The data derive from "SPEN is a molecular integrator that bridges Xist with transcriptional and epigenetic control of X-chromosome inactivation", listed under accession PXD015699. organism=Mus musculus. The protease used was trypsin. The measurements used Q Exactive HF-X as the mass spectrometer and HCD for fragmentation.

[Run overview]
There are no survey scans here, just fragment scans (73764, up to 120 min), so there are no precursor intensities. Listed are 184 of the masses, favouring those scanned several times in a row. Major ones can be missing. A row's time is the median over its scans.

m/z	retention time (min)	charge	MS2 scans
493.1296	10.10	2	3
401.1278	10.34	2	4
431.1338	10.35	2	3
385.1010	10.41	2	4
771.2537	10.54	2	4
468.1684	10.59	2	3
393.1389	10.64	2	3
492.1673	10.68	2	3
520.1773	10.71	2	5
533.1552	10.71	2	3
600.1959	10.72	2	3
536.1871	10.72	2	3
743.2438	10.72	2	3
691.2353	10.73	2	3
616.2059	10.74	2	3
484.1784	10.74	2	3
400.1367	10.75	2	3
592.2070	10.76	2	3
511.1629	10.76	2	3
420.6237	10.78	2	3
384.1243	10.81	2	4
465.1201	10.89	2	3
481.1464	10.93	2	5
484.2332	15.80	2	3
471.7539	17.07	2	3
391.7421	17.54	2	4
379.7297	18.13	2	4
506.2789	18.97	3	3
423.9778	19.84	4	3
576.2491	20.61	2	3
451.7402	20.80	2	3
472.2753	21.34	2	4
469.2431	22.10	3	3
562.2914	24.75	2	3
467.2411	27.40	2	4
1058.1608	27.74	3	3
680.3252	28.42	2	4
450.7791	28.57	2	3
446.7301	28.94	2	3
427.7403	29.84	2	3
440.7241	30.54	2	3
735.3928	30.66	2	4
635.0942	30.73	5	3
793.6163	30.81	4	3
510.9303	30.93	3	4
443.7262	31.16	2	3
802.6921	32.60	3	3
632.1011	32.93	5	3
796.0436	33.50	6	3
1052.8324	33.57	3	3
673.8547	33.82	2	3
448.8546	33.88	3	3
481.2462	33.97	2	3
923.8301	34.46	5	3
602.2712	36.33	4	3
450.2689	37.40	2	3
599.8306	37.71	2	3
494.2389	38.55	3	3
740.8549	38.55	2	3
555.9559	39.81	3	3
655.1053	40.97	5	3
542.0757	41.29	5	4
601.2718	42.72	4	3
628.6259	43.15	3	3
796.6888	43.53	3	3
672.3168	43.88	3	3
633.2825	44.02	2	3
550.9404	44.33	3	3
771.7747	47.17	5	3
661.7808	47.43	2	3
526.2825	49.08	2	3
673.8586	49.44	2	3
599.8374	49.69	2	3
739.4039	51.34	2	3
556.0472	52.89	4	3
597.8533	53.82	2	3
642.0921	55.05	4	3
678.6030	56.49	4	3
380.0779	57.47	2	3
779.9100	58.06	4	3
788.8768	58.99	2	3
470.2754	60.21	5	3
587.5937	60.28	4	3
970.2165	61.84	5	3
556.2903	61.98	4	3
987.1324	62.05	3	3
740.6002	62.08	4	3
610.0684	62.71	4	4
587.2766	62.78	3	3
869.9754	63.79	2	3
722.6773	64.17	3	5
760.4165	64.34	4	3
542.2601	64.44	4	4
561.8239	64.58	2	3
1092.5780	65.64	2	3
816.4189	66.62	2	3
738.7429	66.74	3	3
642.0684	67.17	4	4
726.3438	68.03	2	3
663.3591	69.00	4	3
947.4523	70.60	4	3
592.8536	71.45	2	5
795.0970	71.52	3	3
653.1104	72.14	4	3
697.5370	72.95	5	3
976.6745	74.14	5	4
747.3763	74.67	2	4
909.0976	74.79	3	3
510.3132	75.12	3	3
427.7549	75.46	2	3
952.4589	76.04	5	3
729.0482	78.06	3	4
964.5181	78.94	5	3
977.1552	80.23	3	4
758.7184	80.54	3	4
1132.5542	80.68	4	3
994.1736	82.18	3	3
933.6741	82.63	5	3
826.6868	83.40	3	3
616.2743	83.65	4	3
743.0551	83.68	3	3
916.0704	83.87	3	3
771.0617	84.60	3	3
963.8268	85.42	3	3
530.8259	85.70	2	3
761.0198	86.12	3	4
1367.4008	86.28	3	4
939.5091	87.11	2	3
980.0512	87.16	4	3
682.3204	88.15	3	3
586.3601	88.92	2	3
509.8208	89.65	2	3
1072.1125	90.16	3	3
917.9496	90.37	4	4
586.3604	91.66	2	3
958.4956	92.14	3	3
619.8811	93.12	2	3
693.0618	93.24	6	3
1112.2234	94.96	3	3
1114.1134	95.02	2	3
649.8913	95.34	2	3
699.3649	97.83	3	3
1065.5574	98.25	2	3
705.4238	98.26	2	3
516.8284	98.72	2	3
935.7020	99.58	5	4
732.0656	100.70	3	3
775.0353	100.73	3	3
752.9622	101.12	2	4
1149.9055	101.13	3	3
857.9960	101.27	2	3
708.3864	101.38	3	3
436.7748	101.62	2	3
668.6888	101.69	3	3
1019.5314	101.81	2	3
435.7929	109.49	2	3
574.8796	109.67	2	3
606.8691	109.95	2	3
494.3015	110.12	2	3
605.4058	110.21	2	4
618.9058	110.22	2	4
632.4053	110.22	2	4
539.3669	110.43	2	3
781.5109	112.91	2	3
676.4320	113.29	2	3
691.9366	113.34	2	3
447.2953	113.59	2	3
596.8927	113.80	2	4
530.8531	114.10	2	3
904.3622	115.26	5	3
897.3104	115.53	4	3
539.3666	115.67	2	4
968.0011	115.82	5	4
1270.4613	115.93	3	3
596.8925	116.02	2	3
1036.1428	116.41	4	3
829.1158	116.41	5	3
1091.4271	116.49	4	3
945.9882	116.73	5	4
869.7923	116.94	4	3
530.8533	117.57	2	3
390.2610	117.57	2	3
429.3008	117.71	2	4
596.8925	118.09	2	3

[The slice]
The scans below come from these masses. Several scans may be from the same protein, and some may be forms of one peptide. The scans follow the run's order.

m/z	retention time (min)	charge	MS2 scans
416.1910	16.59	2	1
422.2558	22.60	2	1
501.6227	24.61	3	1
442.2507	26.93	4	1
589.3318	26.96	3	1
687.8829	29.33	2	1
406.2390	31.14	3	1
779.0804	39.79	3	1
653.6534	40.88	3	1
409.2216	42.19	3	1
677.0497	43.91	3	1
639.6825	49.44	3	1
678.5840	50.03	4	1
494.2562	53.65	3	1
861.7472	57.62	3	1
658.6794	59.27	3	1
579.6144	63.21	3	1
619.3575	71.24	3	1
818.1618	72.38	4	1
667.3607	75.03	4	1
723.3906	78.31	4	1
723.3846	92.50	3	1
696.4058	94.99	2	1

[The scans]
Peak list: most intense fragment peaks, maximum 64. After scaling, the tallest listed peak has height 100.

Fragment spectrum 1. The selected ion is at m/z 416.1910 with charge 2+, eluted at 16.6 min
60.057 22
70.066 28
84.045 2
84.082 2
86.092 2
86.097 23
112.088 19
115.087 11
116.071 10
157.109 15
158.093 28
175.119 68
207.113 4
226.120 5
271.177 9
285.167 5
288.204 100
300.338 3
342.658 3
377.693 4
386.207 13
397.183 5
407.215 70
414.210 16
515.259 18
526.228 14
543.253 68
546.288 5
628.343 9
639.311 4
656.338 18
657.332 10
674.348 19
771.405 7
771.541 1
Annotation: nothing assigned
Interpretation: no confident match

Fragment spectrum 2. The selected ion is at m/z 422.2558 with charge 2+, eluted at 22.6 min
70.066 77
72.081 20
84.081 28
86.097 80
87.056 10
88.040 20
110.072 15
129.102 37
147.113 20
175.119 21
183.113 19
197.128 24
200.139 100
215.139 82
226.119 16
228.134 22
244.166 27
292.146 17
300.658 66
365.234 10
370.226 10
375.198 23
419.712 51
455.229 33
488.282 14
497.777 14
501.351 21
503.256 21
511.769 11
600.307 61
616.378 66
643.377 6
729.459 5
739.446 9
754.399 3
Annotation: y1+ at 147.113, y4+ at 501.351, y5+ at 616.378, y6+ at 729.459, y6++ at 365.234, b2+ at 228.134, y1-H2O+ at 129.102, a1+ at 87.056, a2+ at 200.139, Imm-V at 72.081, Imm-K-NH3 at 84.081, Imm-L/I at 86.097, Imm-D at 88.040
Interpretation: NLDVVRK
Posterior probability: 95%
Protein: RNA-binding protein 42 (Rbm42, Q91V81)

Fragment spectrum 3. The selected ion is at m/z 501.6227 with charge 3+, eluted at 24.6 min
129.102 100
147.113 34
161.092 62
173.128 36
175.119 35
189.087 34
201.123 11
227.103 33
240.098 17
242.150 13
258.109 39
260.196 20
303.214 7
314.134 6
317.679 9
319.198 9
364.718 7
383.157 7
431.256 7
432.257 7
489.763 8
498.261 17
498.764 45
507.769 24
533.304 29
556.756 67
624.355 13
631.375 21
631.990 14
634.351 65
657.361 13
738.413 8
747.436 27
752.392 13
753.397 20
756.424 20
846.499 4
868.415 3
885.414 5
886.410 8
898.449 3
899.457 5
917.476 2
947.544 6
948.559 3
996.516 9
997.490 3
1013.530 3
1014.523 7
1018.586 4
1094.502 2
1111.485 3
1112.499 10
Annotation: y1+ at 147.113, y2+ at 303.214, y3+ at 432.257, y4+ at 533.304, y5+ at 634.351, y5++ at 317.679, y6+ at 747.436, y7+ at 846.499, y8+ at 947.544, y9+ at 1018.586, b2+ at 242.150, b6+ at 657.361, b7+ at 756.424, y1-H2O+ at 129.102, b7-H2O+ at 738.413
Interpretation: LQDKATVLTTERK
Posterior probability: 99%
Protein: Pre-mRNA-processing factor 19 (Prpf19, Q99KP6)

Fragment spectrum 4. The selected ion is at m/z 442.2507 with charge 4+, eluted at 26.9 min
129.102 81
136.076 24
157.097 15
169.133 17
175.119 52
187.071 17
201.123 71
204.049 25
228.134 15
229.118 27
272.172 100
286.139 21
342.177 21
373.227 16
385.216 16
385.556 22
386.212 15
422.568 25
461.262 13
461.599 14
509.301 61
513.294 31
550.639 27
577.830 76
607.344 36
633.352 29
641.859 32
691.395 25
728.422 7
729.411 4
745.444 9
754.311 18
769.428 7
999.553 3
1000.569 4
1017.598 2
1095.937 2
Annotation: y1+ at 175.119, y6+ at 745.444, y6++ at 373.227, y9+ at 1017.598, y9++ at 509.301, y10++ at 577.830, y10+++ at 385.556, y11++ at 641.859, y12++ at 691.395, y12+++ at 461.262, y14+++ at 513.294, b2+ at 229.118, b3+ at 286.139, y6-NH3+ at 728.422, y9-NH3+ at 1000.569, y11-NH3++ at 633.352, a2+ at 201.123, int(GV-CO) at 129.102, int(GV) at 157.097, int(EG) at 187.071, int(VQ) at 228.134, y12+++ isotope at 461.599
Interpretation: VEGVVQHGSKPGLFRR
Posterior probability: 99%
Protein: Integrator complex subunit 7 (Ints7, Q7TQK1)

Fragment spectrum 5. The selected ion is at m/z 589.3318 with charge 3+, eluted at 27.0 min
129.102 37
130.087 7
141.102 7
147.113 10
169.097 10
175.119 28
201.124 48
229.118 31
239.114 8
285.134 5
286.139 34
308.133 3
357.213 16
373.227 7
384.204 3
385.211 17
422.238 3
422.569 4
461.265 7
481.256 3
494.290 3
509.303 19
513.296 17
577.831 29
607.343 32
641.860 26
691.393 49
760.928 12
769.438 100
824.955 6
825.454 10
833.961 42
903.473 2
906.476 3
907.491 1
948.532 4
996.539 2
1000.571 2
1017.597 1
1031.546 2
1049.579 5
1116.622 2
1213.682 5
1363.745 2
Same neutral mass as scan 4, at another charge and at about the same time. The peaks in common include that scan's y1+, y6++, y9+, y9++, y10++, y11++, y12++ and y14+++.
Annotation: y1+ at 175.119, y6++ at 373.227, y9+ at 1017.597, y9++ at 509.303, y10++ at 577.831, y11++ at 641.860, y12++ at 691.393, y13+++ at 494.290, y14++ at 769.438, y14+++ at 513.296, y15++ at 833.961, b2+ at 229.118, b3+ at 286.139, b4+ at 385.211, y3-NH3+ at 461.265, y9-NH3+ at 1000.571, y14-NH3++ at 760.928, y15-H2O++ at 824.955, y15-NH3++ at 825.454, a2+ at 201.124, a4+ at 357.213
Interpretation: VEGVVQHGSKPGLFRR
Posterior probability: 99%
Protein: Integrator complex subunit 7 (Ints7, Q7TQK1)

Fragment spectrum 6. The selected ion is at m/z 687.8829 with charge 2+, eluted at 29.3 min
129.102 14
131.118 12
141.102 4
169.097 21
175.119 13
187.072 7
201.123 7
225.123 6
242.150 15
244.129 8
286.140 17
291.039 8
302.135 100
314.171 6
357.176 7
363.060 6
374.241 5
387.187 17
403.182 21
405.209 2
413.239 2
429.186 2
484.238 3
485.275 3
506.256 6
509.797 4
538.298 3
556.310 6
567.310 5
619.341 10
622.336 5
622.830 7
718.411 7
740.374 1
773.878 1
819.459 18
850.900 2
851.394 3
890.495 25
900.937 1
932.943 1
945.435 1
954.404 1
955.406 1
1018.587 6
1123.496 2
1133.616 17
Compared with scan 3, this peptide measures about 128.10 Da lighter. Recurring here: that scan's b2+. Shifted by that mass: scan 3's y2+ to 175.119 (y1+ here), y4+ to 405.209 (y3+ here), y5+ to 506.256 (y4+ here), y6+ to 619.341 (y5+ here), y7+ to 718.411 (y6+ here).
Annotation: y1+ at 175.119, y3+ at 405.209, y4+ at 506.256, y5+ at 619.341, y6+ at 718.411, y7+ at 819.459, y8+ at 890.495, y9+ at 1018.587, y9++ at 509.797, y10+ at 1133.616, y10++ at 567.310, b2+ at 242.150, b3+ at 357.176, b4+ at 485.275, b5+ at 556.310, y11-H2O++ at 622.336, y11-NH3++ at 622.830, b2-NH3+ at 225.123, b5-H2O+ at 538.298
Interpretation: LQDKATVLTTER
Posterior probability: 99%
Protein: Pre-mRNA-processing factor 19 (Prpf19, Q99KP6)

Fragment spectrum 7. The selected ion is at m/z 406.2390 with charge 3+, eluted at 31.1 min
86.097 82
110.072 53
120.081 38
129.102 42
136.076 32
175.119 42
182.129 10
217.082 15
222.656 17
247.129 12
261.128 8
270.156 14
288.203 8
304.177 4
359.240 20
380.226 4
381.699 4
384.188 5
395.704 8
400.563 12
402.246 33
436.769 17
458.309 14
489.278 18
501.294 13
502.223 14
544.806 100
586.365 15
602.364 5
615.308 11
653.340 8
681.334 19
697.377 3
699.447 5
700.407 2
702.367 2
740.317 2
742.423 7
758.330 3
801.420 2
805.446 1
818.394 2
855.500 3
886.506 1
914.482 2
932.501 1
Annotation: y1+ at 175.119, y2+ at 288.203, y3++ at 222.656, y6++ at 380.226, y7++ at 436.769, y8++ at 501.294, y9++ at 544.806, y6-NH3+ at 742.423, y7-NH3+ at 855.500, prec-NH3+++ at 400.563, int(SE) at 217.082, Imm-L/I at 86.097
Interpretation: KSELSLDRLR
Posterior probability: 99%
Protein: DNA-directed RNA polymerase I subunit RPA1 (Polr1a, O35134)
Probably mixed in: RSEELLSQVR [z=3] - y3+ at 402.246, y4+ at 489.278, b4+ at 502.223, y5+ at 602.364, b5+ at 615.308

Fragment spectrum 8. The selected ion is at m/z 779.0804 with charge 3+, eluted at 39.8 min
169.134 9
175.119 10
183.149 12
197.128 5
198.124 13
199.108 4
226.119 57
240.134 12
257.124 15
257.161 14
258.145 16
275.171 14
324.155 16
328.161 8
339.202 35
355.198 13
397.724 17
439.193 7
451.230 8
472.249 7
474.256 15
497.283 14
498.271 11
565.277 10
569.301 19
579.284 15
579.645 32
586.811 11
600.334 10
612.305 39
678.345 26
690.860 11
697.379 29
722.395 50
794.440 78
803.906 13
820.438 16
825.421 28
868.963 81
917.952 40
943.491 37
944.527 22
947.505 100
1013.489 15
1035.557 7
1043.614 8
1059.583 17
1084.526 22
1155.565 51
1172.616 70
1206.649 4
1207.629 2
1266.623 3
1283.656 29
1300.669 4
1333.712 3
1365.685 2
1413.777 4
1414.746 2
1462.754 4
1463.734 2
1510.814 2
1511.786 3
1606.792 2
Annotation: y1+ at 175.119, y4+ at 497.283, y6+ at 722.395, y8+ at 947.505, y8++ at 474.256, y10+ at 1172.616, y10++ at 586.811, y11+ at 1300.669, y13+ at 1510.814, b4+ at 498.271, b5+ at 569.301, b7+ at 825.421, b9+ at 1035.557, y11-NH3+ at 1283.656, int(QQA) at 328.161, int(QPL) at 339.202, int(QPQP) at 451.230
Interpretation: LQQQAQQPLQPQPQPQPQPR
Posterior probability: 99%
Protein: a variant or close relative of Integrator complex subunit 7 (Ints7, Q7TQK1)

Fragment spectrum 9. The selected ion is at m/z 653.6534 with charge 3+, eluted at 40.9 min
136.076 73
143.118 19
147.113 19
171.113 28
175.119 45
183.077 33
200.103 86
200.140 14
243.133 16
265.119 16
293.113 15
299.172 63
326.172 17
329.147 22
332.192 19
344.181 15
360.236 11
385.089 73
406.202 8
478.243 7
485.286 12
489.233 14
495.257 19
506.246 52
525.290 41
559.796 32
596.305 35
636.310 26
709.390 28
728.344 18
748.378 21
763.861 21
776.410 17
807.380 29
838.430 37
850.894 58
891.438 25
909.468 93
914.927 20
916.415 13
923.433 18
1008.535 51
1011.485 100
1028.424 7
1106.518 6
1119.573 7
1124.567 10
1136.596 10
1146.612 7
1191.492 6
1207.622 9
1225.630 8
Annotation: y1+ at 147.113, y10+ at 1011.485, y10++ at 506.246, y11+ at 1124.567, y12+ at 1225.630, b2+ at 200.103, b3+ at 329.147, b13++ at 728.344, b2-NH3+ at 183.077, int(LET-H2O) at 326.172, int(LET) at 344.181, Imm-Y at 136.076
Interpretation: AQEYLETLPSGEHSGVNK
Posterior probability: 90%
Protein: DENN domain-containing protein 2A (Dennd2a, Q8C4S8)

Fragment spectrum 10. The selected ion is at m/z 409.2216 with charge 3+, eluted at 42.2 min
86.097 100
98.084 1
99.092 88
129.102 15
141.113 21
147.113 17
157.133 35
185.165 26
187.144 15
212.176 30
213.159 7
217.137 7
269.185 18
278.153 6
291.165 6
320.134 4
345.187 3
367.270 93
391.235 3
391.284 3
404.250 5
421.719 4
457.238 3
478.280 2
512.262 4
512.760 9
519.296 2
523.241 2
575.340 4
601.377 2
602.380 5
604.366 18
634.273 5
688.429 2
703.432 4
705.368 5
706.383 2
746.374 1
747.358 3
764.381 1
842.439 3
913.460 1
Annotation: y1+ at 147.113, y2+ at 278.153, y3+ at 391.235, y4+ at 519.296, y5+ at 705.368, y6+ at 842.439, y6++ at 421.719, y7+ at 913.460, y7++ at 457.238, y1-H2O+ at 129.102, y8-NH3++ at 512.760, a2+ at 157.133, int(QAHW) at 523.241, Imm-L/I at 86.097
Interpretation: ALQAHWQLMK
Posterior probability: 99%
Protein: Microspherule protein 1 (Mcrs1, Q99L90)

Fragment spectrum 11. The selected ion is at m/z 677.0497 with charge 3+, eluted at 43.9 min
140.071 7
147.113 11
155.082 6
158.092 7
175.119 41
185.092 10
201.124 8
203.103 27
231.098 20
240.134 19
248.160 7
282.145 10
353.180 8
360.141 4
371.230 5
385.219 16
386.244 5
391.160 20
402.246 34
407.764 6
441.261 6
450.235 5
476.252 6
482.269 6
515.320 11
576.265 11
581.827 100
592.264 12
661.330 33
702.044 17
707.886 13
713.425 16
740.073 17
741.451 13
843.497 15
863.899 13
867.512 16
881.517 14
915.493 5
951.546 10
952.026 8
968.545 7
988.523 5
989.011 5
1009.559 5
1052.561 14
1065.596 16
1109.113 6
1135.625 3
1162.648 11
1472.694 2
Annotation: y1+ at 147.113, y2+ at 248.160, y5+ at 515.320, y7+ at 713.425, y9+ at 881.517, y9++ at 441.261, y10+ at 968.545, y11+ at 1065.596, y12+ at 1162.648, y12++ at 581.827, b4+ at 386.244, y4-NH3++ at 201.124, int(PPS) at 282.145, int(PSPA) at 353.180, int(PPSPA) at 450.235
Interpretation: VSKAPSTPVPPSPAPTPGLTK
Posterior probability: 90%
Protein: Microspherule protein 1 (Mcrs1, Q99L90)

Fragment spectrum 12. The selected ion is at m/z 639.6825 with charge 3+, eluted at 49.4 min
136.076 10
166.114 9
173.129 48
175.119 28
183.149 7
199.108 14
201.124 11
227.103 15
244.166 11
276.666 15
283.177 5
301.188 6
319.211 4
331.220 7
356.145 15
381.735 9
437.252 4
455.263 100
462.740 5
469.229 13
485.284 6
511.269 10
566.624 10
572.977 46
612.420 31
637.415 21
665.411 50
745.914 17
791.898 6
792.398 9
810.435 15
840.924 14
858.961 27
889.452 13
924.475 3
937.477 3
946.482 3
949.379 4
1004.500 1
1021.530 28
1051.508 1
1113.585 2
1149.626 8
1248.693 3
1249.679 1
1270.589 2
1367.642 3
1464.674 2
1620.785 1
Annotation: y1+ at 175.119, y7+ at 924.475, y7++ at 462.740, y8+ at 1021.530, y8++ at 511.269, y9+ at 1149.626, y10+ at 1248.693, y12++ at 745.914, y13++ at 810.435, y14++ at 858.961, y14+++ at 572.977, b2+ at 201.124, y8-NH3+ at 1004.500, a2+ at 173.129, int(PEE) at 356.145, int(PEEL) at 469.229, Imm-Y at 136.076
Interpretation: TVPEELVKPEELSKYR
Posterior probability: 99%
Protein: Pre-mRNA-processing factor 19 (Prpf19, Q99KP6)

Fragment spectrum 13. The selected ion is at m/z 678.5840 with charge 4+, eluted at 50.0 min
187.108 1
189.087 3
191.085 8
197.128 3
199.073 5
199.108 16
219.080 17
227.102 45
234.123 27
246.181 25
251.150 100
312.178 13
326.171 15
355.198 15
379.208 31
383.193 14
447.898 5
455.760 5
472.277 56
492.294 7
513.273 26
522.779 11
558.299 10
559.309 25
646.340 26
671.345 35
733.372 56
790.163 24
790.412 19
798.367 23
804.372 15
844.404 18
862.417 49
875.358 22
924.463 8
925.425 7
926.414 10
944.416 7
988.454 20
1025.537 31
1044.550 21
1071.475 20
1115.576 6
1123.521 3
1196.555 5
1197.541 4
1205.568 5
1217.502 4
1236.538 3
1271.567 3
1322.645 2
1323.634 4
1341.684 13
Annotation: y10+ at 1044.550, y10++ at 522.779, y11+ at 1115.576, y11++ at 558.299, y13+ at 1341.684, y13++ at 671.345, y13+++ at 447.898, b8+ at 875.358, b9+ at 988.454, b12+ at 1271.567, y2-NH3+ at 187.108, b2-NH3+ at 199.108, b11-H2O+ at 1196.555, b11-NH3+ at 1197.541
Interpretation: KSDQEGTELPEGVPEAPGIDKAQMGK
Posterior probability: 60%
Competing matches: another sequence or form, 40%
Protein: DNA-directed RNA polymerase I subunit RPA1 (Polr1a, O35134), if the peptide is right

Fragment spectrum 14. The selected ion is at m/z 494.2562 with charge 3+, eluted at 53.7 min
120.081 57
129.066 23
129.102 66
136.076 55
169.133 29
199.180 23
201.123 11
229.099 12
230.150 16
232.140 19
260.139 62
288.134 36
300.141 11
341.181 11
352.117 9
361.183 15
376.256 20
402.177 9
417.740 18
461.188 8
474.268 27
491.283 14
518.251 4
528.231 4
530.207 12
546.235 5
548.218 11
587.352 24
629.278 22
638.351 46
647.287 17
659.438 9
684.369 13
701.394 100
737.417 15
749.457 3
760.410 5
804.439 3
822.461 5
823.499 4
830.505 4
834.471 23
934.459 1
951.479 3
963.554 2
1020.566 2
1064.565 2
Annotation: y3+ at 376.256, y4+ at 491.283, y5+ at 638.351, y6+ at 737.417, y7+ at 834.471, y7++ at 417.740, y9+ at 1020.566, b4+ at 461.188, b5+ at 548.218, b6+ at 647.287, y1-H2O+ at 129.102, b5-H2O+ at 530.207, b6-H2O+ at 629.278, Imm-F at 120.081
Interpretation: TPMMSVPVFDTKK
Posterior probability: 99%
Protein: DNA-directed RNA polymerase I subunit RPA1 (Polr1a, O35134)
Probably mixed in: TWNLIEGR [z=2] - y2+ at 232.140, b2+ at 288.134, y3+ at 361.183, b3+ at 402.177, y4+ at 474.268, y5+ at 587.352, y6+ at 701.394

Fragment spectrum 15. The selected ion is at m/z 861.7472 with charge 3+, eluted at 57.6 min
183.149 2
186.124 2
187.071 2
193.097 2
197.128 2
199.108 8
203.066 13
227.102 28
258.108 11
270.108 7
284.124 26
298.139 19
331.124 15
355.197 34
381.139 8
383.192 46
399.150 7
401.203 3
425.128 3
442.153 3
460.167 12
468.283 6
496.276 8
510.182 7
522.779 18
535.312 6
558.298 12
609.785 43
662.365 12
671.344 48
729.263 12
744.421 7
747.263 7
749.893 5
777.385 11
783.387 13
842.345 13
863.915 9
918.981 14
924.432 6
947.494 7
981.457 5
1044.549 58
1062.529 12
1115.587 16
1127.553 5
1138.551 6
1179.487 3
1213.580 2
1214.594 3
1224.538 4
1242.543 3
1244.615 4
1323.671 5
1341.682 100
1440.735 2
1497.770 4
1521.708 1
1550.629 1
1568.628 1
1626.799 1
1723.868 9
Annotation: y6+ at 662.365, y7+ at 777.385, y9+ at 947.494, y10+ at 1044.549, y10++ at 522.779, y11+ at 1115.587, y11++ at 558.298, y13+ at 1341.682, y13++ at 671.344, y15+ at 1497.770, y16+ at 1626.799, y17+ at 1723.868, y18++ at 918.981, y21++ at 1062.529, b2+ at 203.066, b3+ at 331.124, b4+ at 460.167, b12+ at 1242.543, y2-H2O+ at 186.124, y13-H2O+ at 1323.671, b4-H2O+ at 442.153, b7-H2O+ at 729.263, b8-H2O+ at 842.345, b12-H2O+ at 1224.538, int(EG) at 187.071, int(VP) at 197.128, int(PE-CO) at 199.108, int(PE) at 227.102, int(QE) at 258.108, int(PEG) at 284.124, int(PEA) at 298.139, int(PEGV) at 383.192, int(GTEL) at 401.203
Interpretation: SDQEGTELPEGVPEAPGIDKAQMGK
Posterior probability: 99%
Protein: DNA-directed RNA polymerase I subunit RPA1 (Polr1a, O35134)

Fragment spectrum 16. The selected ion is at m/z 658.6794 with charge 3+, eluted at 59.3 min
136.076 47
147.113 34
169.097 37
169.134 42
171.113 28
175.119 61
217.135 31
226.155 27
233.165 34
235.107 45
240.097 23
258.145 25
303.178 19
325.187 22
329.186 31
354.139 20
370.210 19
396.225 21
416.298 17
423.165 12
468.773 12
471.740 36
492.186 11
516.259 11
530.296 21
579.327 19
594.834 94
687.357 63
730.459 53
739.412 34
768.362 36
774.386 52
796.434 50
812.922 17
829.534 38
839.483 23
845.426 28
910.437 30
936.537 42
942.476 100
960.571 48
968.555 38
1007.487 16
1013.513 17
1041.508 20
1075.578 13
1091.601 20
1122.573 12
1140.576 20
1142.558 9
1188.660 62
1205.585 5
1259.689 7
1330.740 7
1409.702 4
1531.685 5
Annotation: y1+ at 175.119, y3+ at 416.298, y6+ at 730.459, y7+ at 829.534, y8+ at 960.571, y9+ at 1091.601, y10+ at 1188.660, y10++ at 594.834, y11+ at 1259.689, y12+ at 1330.740, b2-NH3+ at 240.097, b3-NH3+ at 354.139, b8-H2O+ at 768.362, int(SVA) at 258.145
Interpretation: QQNSSVAAPMMVSNILKR
Posterior probability: 99%
Protein: Mediator of RNA polymerase II transcription subunit 14 (Med14, A2ABV5)

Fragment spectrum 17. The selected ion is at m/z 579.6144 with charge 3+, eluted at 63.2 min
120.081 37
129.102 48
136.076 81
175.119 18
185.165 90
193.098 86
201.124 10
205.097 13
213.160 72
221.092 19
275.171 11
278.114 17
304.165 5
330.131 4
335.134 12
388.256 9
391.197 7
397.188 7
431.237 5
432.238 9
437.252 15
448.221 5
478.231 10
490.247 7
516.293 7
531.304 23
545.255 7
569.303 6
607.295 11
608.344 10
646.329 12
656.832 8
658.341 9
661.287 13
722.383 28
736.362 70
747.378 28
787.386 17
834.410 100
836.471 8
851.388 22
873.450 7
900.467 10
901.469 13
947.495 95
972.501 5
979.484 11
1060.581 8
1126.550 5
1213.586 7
Annotation: y1+ at 175.119, y3+ at 437.252, y6+ at 736.362, y7+ at 851.388, y8+ at 979.484, y8++ at 490.247, y9+ at 1126.550, y10+ at 1213.586, y10++ at 607.295, y11++ at 656.832, b2+ at 221.092, b3+ at 278.114, a2+ at 193.098, int(GFV) at 304.165, int(FKD) at 391.197, int(SFKD) at 478.231, Imm-F at 120.081, Imm-Y at 136.076
Interpretation: GYGFVSFKDPSDYVR
Posterior probability: 98%
Protein: RNA-binding protein 42 (Rbm42, Q91V81)
Probably mixed in: SKEEALELINGYIQK [z=3] - y2+ at 275.171, y3+ at 388.256, b5+ at 545.255, y5+ at 608.344, b6+ at 658.341, y6+ at 722.383, b7+ at 787.386, b8+ at 900.467

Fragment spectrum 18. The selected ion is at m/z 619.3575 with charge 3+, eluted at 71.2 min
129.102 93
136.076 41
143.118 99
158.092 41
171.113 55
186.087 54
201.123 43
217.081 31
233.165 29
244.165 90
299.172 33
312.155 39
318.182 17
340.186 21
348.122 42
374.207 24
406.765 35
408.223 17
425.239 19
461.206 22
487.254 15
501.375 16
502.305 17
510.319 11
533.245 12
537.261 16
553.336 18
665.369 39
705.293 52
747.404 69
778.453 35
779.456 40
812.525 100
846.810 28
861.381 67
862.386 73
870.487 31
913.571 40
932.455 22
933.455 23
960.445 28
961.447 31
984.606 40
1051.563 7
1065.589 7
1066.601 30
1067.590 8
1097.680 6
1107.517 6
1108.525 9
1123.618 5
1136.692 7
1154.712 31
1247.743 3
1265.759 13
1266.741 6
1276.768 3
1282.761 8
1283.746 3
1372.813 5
Annotation: y4+ at 501.375, y7+ at 812.525, y7++ at 406.765, y8+ at 913.571, y9+ at 984.606, y11+ at 1154.712, y12+ at 1282.761, b2+ at 201.123, b4+ at 461.206, y1-H2O+ at 129.102, y11-H2O+ at 1136.692, b3-H2O+ at 312.155, int(IQG) at 299.172, int(SEM) at 348.122, int(PVDL) at 425.239, int(PVDLK) at 553.336
Interpretation: ISEMIQGLATPVDLKLK
Posterior probability: 99%
Protein: Integrator complex subunit 7 (Ints7, Q7TQK1)
Probably mixed in: NRFDGDVGVFPLEFNK [z=3] - y3+ at 408.223, b4+ at 533.245, b6+ at 705.293, y6+ at 747.404, b8+ at 861.381, b10+ at 1107.517

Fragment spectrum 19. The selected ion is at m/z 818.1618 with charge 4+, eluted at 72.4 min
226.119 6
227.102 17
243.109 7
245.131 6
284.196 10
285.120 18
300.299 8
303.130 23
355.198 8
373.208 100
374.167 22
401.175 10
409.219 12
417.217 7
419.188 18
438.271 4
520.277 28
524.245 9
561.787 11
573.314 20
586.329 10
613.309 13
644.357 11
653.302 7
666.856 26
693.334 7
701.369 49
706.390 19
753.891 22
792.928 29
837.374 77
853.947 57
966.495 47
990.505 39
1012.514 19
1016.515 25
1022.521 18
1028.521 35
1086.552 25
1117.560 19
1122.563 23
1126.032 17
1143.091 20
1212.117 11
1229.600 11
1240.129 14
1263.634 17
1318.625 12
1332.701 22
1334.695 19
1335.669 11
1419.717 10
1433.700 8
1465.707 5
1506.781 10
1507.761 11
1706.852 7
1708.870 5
Annotation: nothing assigned
Interpretation: no confident match

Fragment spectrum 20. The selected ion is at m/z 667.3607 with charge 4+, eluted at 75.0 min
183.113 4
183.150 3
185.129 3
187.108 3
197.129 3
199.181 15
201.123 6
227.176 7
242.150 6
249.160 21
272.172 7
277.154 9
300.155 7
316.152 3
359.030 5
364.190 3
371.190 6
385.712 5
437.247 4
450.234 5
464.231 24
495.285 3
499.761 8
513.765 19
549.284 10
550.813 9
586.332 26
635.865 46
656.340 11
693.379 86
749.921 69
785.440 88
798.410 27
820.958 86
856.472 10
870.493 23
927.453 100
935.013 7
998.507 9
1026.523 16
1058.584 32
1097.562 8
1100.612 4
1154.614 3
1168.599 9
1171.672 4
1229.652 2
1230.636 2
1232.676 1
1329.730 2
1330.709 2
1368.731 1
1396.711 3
Annotation: y2+ at 272.172, y8++ at 437.247, y10+ at 1100.612, y10++ at 550.813, y12++ at 635.865, y13++ at 693.379, y14++ at 749.921, y15++ at 785.440, y16++ at 820.958, y17++ at 870.493, y18++ at 935.013, b2+ at 242.150, b5+ at 656.340, b6++ at 364.190, b7+ at 798.410, b8+ at 927.453, b8++ at 464.231, b9+ at 1026.523, b9++ at 513.765, b10+ at 1097.562, b10++ at 549.284, b11+ at 1168.599, b13+ at 1396.711, y8-NH3+ at 856.472, y13-NH3+ at 1368.731, int(IS-H2O) at 183.113, int(AL) at 185.129, int(II-CO) at 199.181, int(IS) at 201.123, int(II) at 227.176, int(AEV) at 300.155, int(AAEV) at 371.190
Interpretation: LQREEAAEVAALDVANIISSTGRPR
Posterior probability: 98%
Protein: HIRA-interacting protein 3 (Hirip3, Q8BLH7)

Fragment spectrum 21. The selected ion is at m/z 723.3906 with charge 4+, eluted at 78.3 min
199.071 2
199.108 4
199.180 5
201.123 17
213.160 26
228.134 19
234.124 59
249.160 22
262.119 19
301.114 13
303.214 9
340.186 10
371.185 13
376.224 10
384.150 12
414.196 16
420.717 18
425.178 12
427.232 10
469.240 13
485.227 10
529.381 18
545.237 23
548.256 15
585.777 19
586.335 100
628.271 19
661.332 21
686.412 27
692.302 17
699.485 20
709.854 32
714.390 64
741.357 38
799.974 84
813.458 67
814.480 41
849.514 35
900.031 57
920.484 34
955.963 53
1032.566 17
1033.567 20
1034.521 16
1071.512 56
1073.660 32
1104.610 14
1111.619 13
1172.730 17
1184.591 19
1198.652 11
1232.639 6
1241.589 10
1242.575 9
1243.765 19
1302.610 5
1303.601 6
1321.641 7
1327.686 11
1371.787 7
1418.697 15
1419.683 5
Annotation: y2+ at 303.214, y4+ at 529.381, y6+ at 699.485, y9+ at 1073.660, y10+ at 1172.730, y11+ at 1243.765, y12+ at 1371.787, y12++ at 686.412, y14++ at 799.974, y15++ at 849.514, y16++ at 900.031, b4+ at 414.196, b5+ at 545.237, b6+ at 692.302, int(GDQ) at 301.114, int(NLQA) at 427.232
Interpretation: LGDQMFTNGQTVNLQAVMKDAVLIRK
Posterior probability: 99%
Protein: DNA-directed RNA polymerase I subunit RPA1 (Polr1a, O35134)

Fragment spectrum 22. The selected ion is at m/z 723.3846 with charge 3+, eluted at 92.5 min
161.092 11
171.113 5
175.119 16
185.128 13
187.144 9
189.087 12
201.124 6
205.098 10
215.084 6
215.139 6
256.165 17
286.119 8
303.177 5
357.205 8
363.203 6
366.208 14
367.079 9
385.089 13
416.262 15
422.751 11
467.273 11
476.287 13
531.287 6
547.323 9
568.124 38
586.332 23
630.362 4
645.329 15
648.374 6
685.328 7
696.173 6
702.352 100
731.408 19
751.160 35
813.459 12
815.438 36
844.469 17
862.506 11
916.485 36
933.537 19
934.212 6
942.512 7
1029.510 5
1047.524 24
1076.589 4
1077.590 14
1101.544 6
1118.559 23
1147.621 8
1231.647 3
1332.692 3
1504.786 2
Annotation: y1+ at 175.119, y2+ at 303.177, y3+ at 416.262, y4+ at 531.287, y5+ at 645.329, y6+ at 702.352, y7+ at 815.438, y8+ at 916.485, y9+ at 1047.524, y10+ at 1118.559, y11+ at 1231.647, y12+ at 1332.692, y14+ at 1504.786, b2+ at 189.087, y6-NH3+ at 685.328, y9-H2O+ at 1029.510, y10-NH3+ at 1101.544, a2+ at 161.092, int(LG) at 171.113, int(AI) at 185.128, int(TI-CO) at 187.144, int(TI) at 215.139, int(AIA) at 256.165, int(PPPA) at 363.203, int(PPPAI) at 476.287, int(PPPAIA) at 547.323
Interpretation: TSPPPAIATTIAMTLGNDLQR
Posterior probability: 99%
Protein: Integrator complex subunit 7 (Ints7, Q7TQK1)

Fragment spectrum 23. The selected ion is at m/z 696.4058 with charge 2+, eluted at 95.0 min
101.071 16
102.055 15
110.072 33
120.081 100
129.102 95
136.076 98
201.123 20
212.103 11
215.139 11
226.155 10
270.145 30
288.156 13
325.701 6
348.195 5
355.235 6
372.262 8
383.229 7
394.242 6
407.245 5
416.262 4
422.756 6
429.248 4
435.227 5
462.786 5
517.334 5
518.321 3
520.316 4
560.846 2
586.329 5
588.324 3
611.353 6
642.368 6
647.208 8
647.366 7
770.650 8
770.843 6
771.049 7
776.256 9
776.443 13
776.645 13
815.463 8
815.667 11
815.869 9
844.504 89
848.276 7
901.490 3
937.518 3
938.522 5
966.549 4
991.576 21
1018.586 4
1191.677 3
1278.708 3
Annotation: y3+ at 416.262, y7+ at 844.504, y7++ at 422.756, y8+ at 991.576, b2+ at 201.123, b3+ at 288.156, b3-H2O+ at 270.145, b4-H2O+ at 383.229, int(SLF) at 348.195, int(LLQ) at 355.235, int(PFAL) at 429.248, int(SSLF) at 435.227, Imm-Q at 101.071, Imm-F at 120.081
Interpretation: LSSLFPFALLQR
Posterior probability: 99%
Protein: Myotubularin-related protein 12 (Mtmr12, Q80TA6)

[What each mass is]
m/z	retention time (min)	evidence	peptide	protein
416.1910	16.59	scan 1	unknown	-
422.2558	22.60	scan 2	NLDVVRK	Rbm42
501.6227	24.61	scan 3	LQDKATVLTTERK	Prpf19
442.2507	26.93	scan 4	VEGVVQHGSKPGLFRR	Ints7
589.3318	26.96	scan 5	VEGVVQHGSKPGLFRR	Ints7
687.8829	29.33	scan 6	LQDKATVLTTER	Prpf19
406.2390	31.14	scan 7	KSELSLDRLR	Polr1a
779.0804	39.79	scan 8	LQQQAQQPLQPQPQPQPQPR	a variant or close relative of Ints7
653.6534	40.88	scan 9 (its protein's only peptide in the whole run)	AQEYLETLPSGEHSGVNK	Dennd2a (rests on one peptide)
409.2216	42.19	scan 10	ALQAHWQLMK	Mcrs1
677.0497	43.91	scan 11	VSKAPSTPVPPSPAPTPGLTK	Mcrs1
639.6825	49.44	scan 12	TVPEELVKPEELSKYR	Prpf19
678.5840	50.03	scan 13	KSDQEGTELPEGVPEAPGIDKAQMGK (uncertain)	Polr1a, if the peptide is right
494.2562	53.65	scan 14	TPMMSVPVFDTKK	Polr1a
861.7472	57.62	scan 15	SDQEGTELPEGVPEAPGIDKAQMGK	Polr1a
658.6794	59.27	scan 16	QQNSSVAAPMMVSNILKR	Med14
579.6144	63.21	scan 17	GYGFVSFKDPSDYVR	Rbm42
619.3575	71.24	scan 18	ISEMIQGLATPVDLKLK	Ints7
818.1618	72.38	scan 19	unknown	-
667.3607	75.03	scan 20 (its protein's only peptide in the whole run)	LQREEAAEVAALDVANIISSTGRPR	Hirip3 (rests on one peptide)
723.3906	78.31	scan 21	LGDQMFTNGQTVNLQAVMKDAVLIRK	Polr1a
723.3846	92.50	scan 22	TSPPPAIATTIAMTLGNDLQR	Ints7
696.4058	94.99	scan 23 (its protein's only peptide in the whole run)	LSSLFPFALLQR	Mtmr12 (rests on one peptide)

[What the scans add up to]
- Scans 2 and 17: 2 peptides of RNA-binding protein 42 (Rbm42, Q91V81). These scans cover residues 421-435 and 461-467 of its 478 residues.
- Scans 3, 6 and 12: 3 peptides of Pre-mRNA-processing factor 19 (Prpf19, Q99KP6). These scans cover residues 176-188 and 193-208 of its 504 residues.
- Scans 4, 5, 8, 18 and 22: 4 peptides of Integrator complex subunit 7 (Ints7, Q7TQK1) or of its close relatives.
- Scans 7, 14, 15 and 21: 4 peptides of DNA-directed RNA polymerase I subunit RPA1 (Polr1a, O35134). These scans cover residues 235-259, 322-347, 1191-1200 and 1268-1280 of its 1717 residues. Scan 13 may belong here too.
- Scans 10 and 11: 2 peptides of Microspherule protein 1 (Mcrs1, Q99L90). These scans cover residues 97-117 and 250-259 of its 462 residues.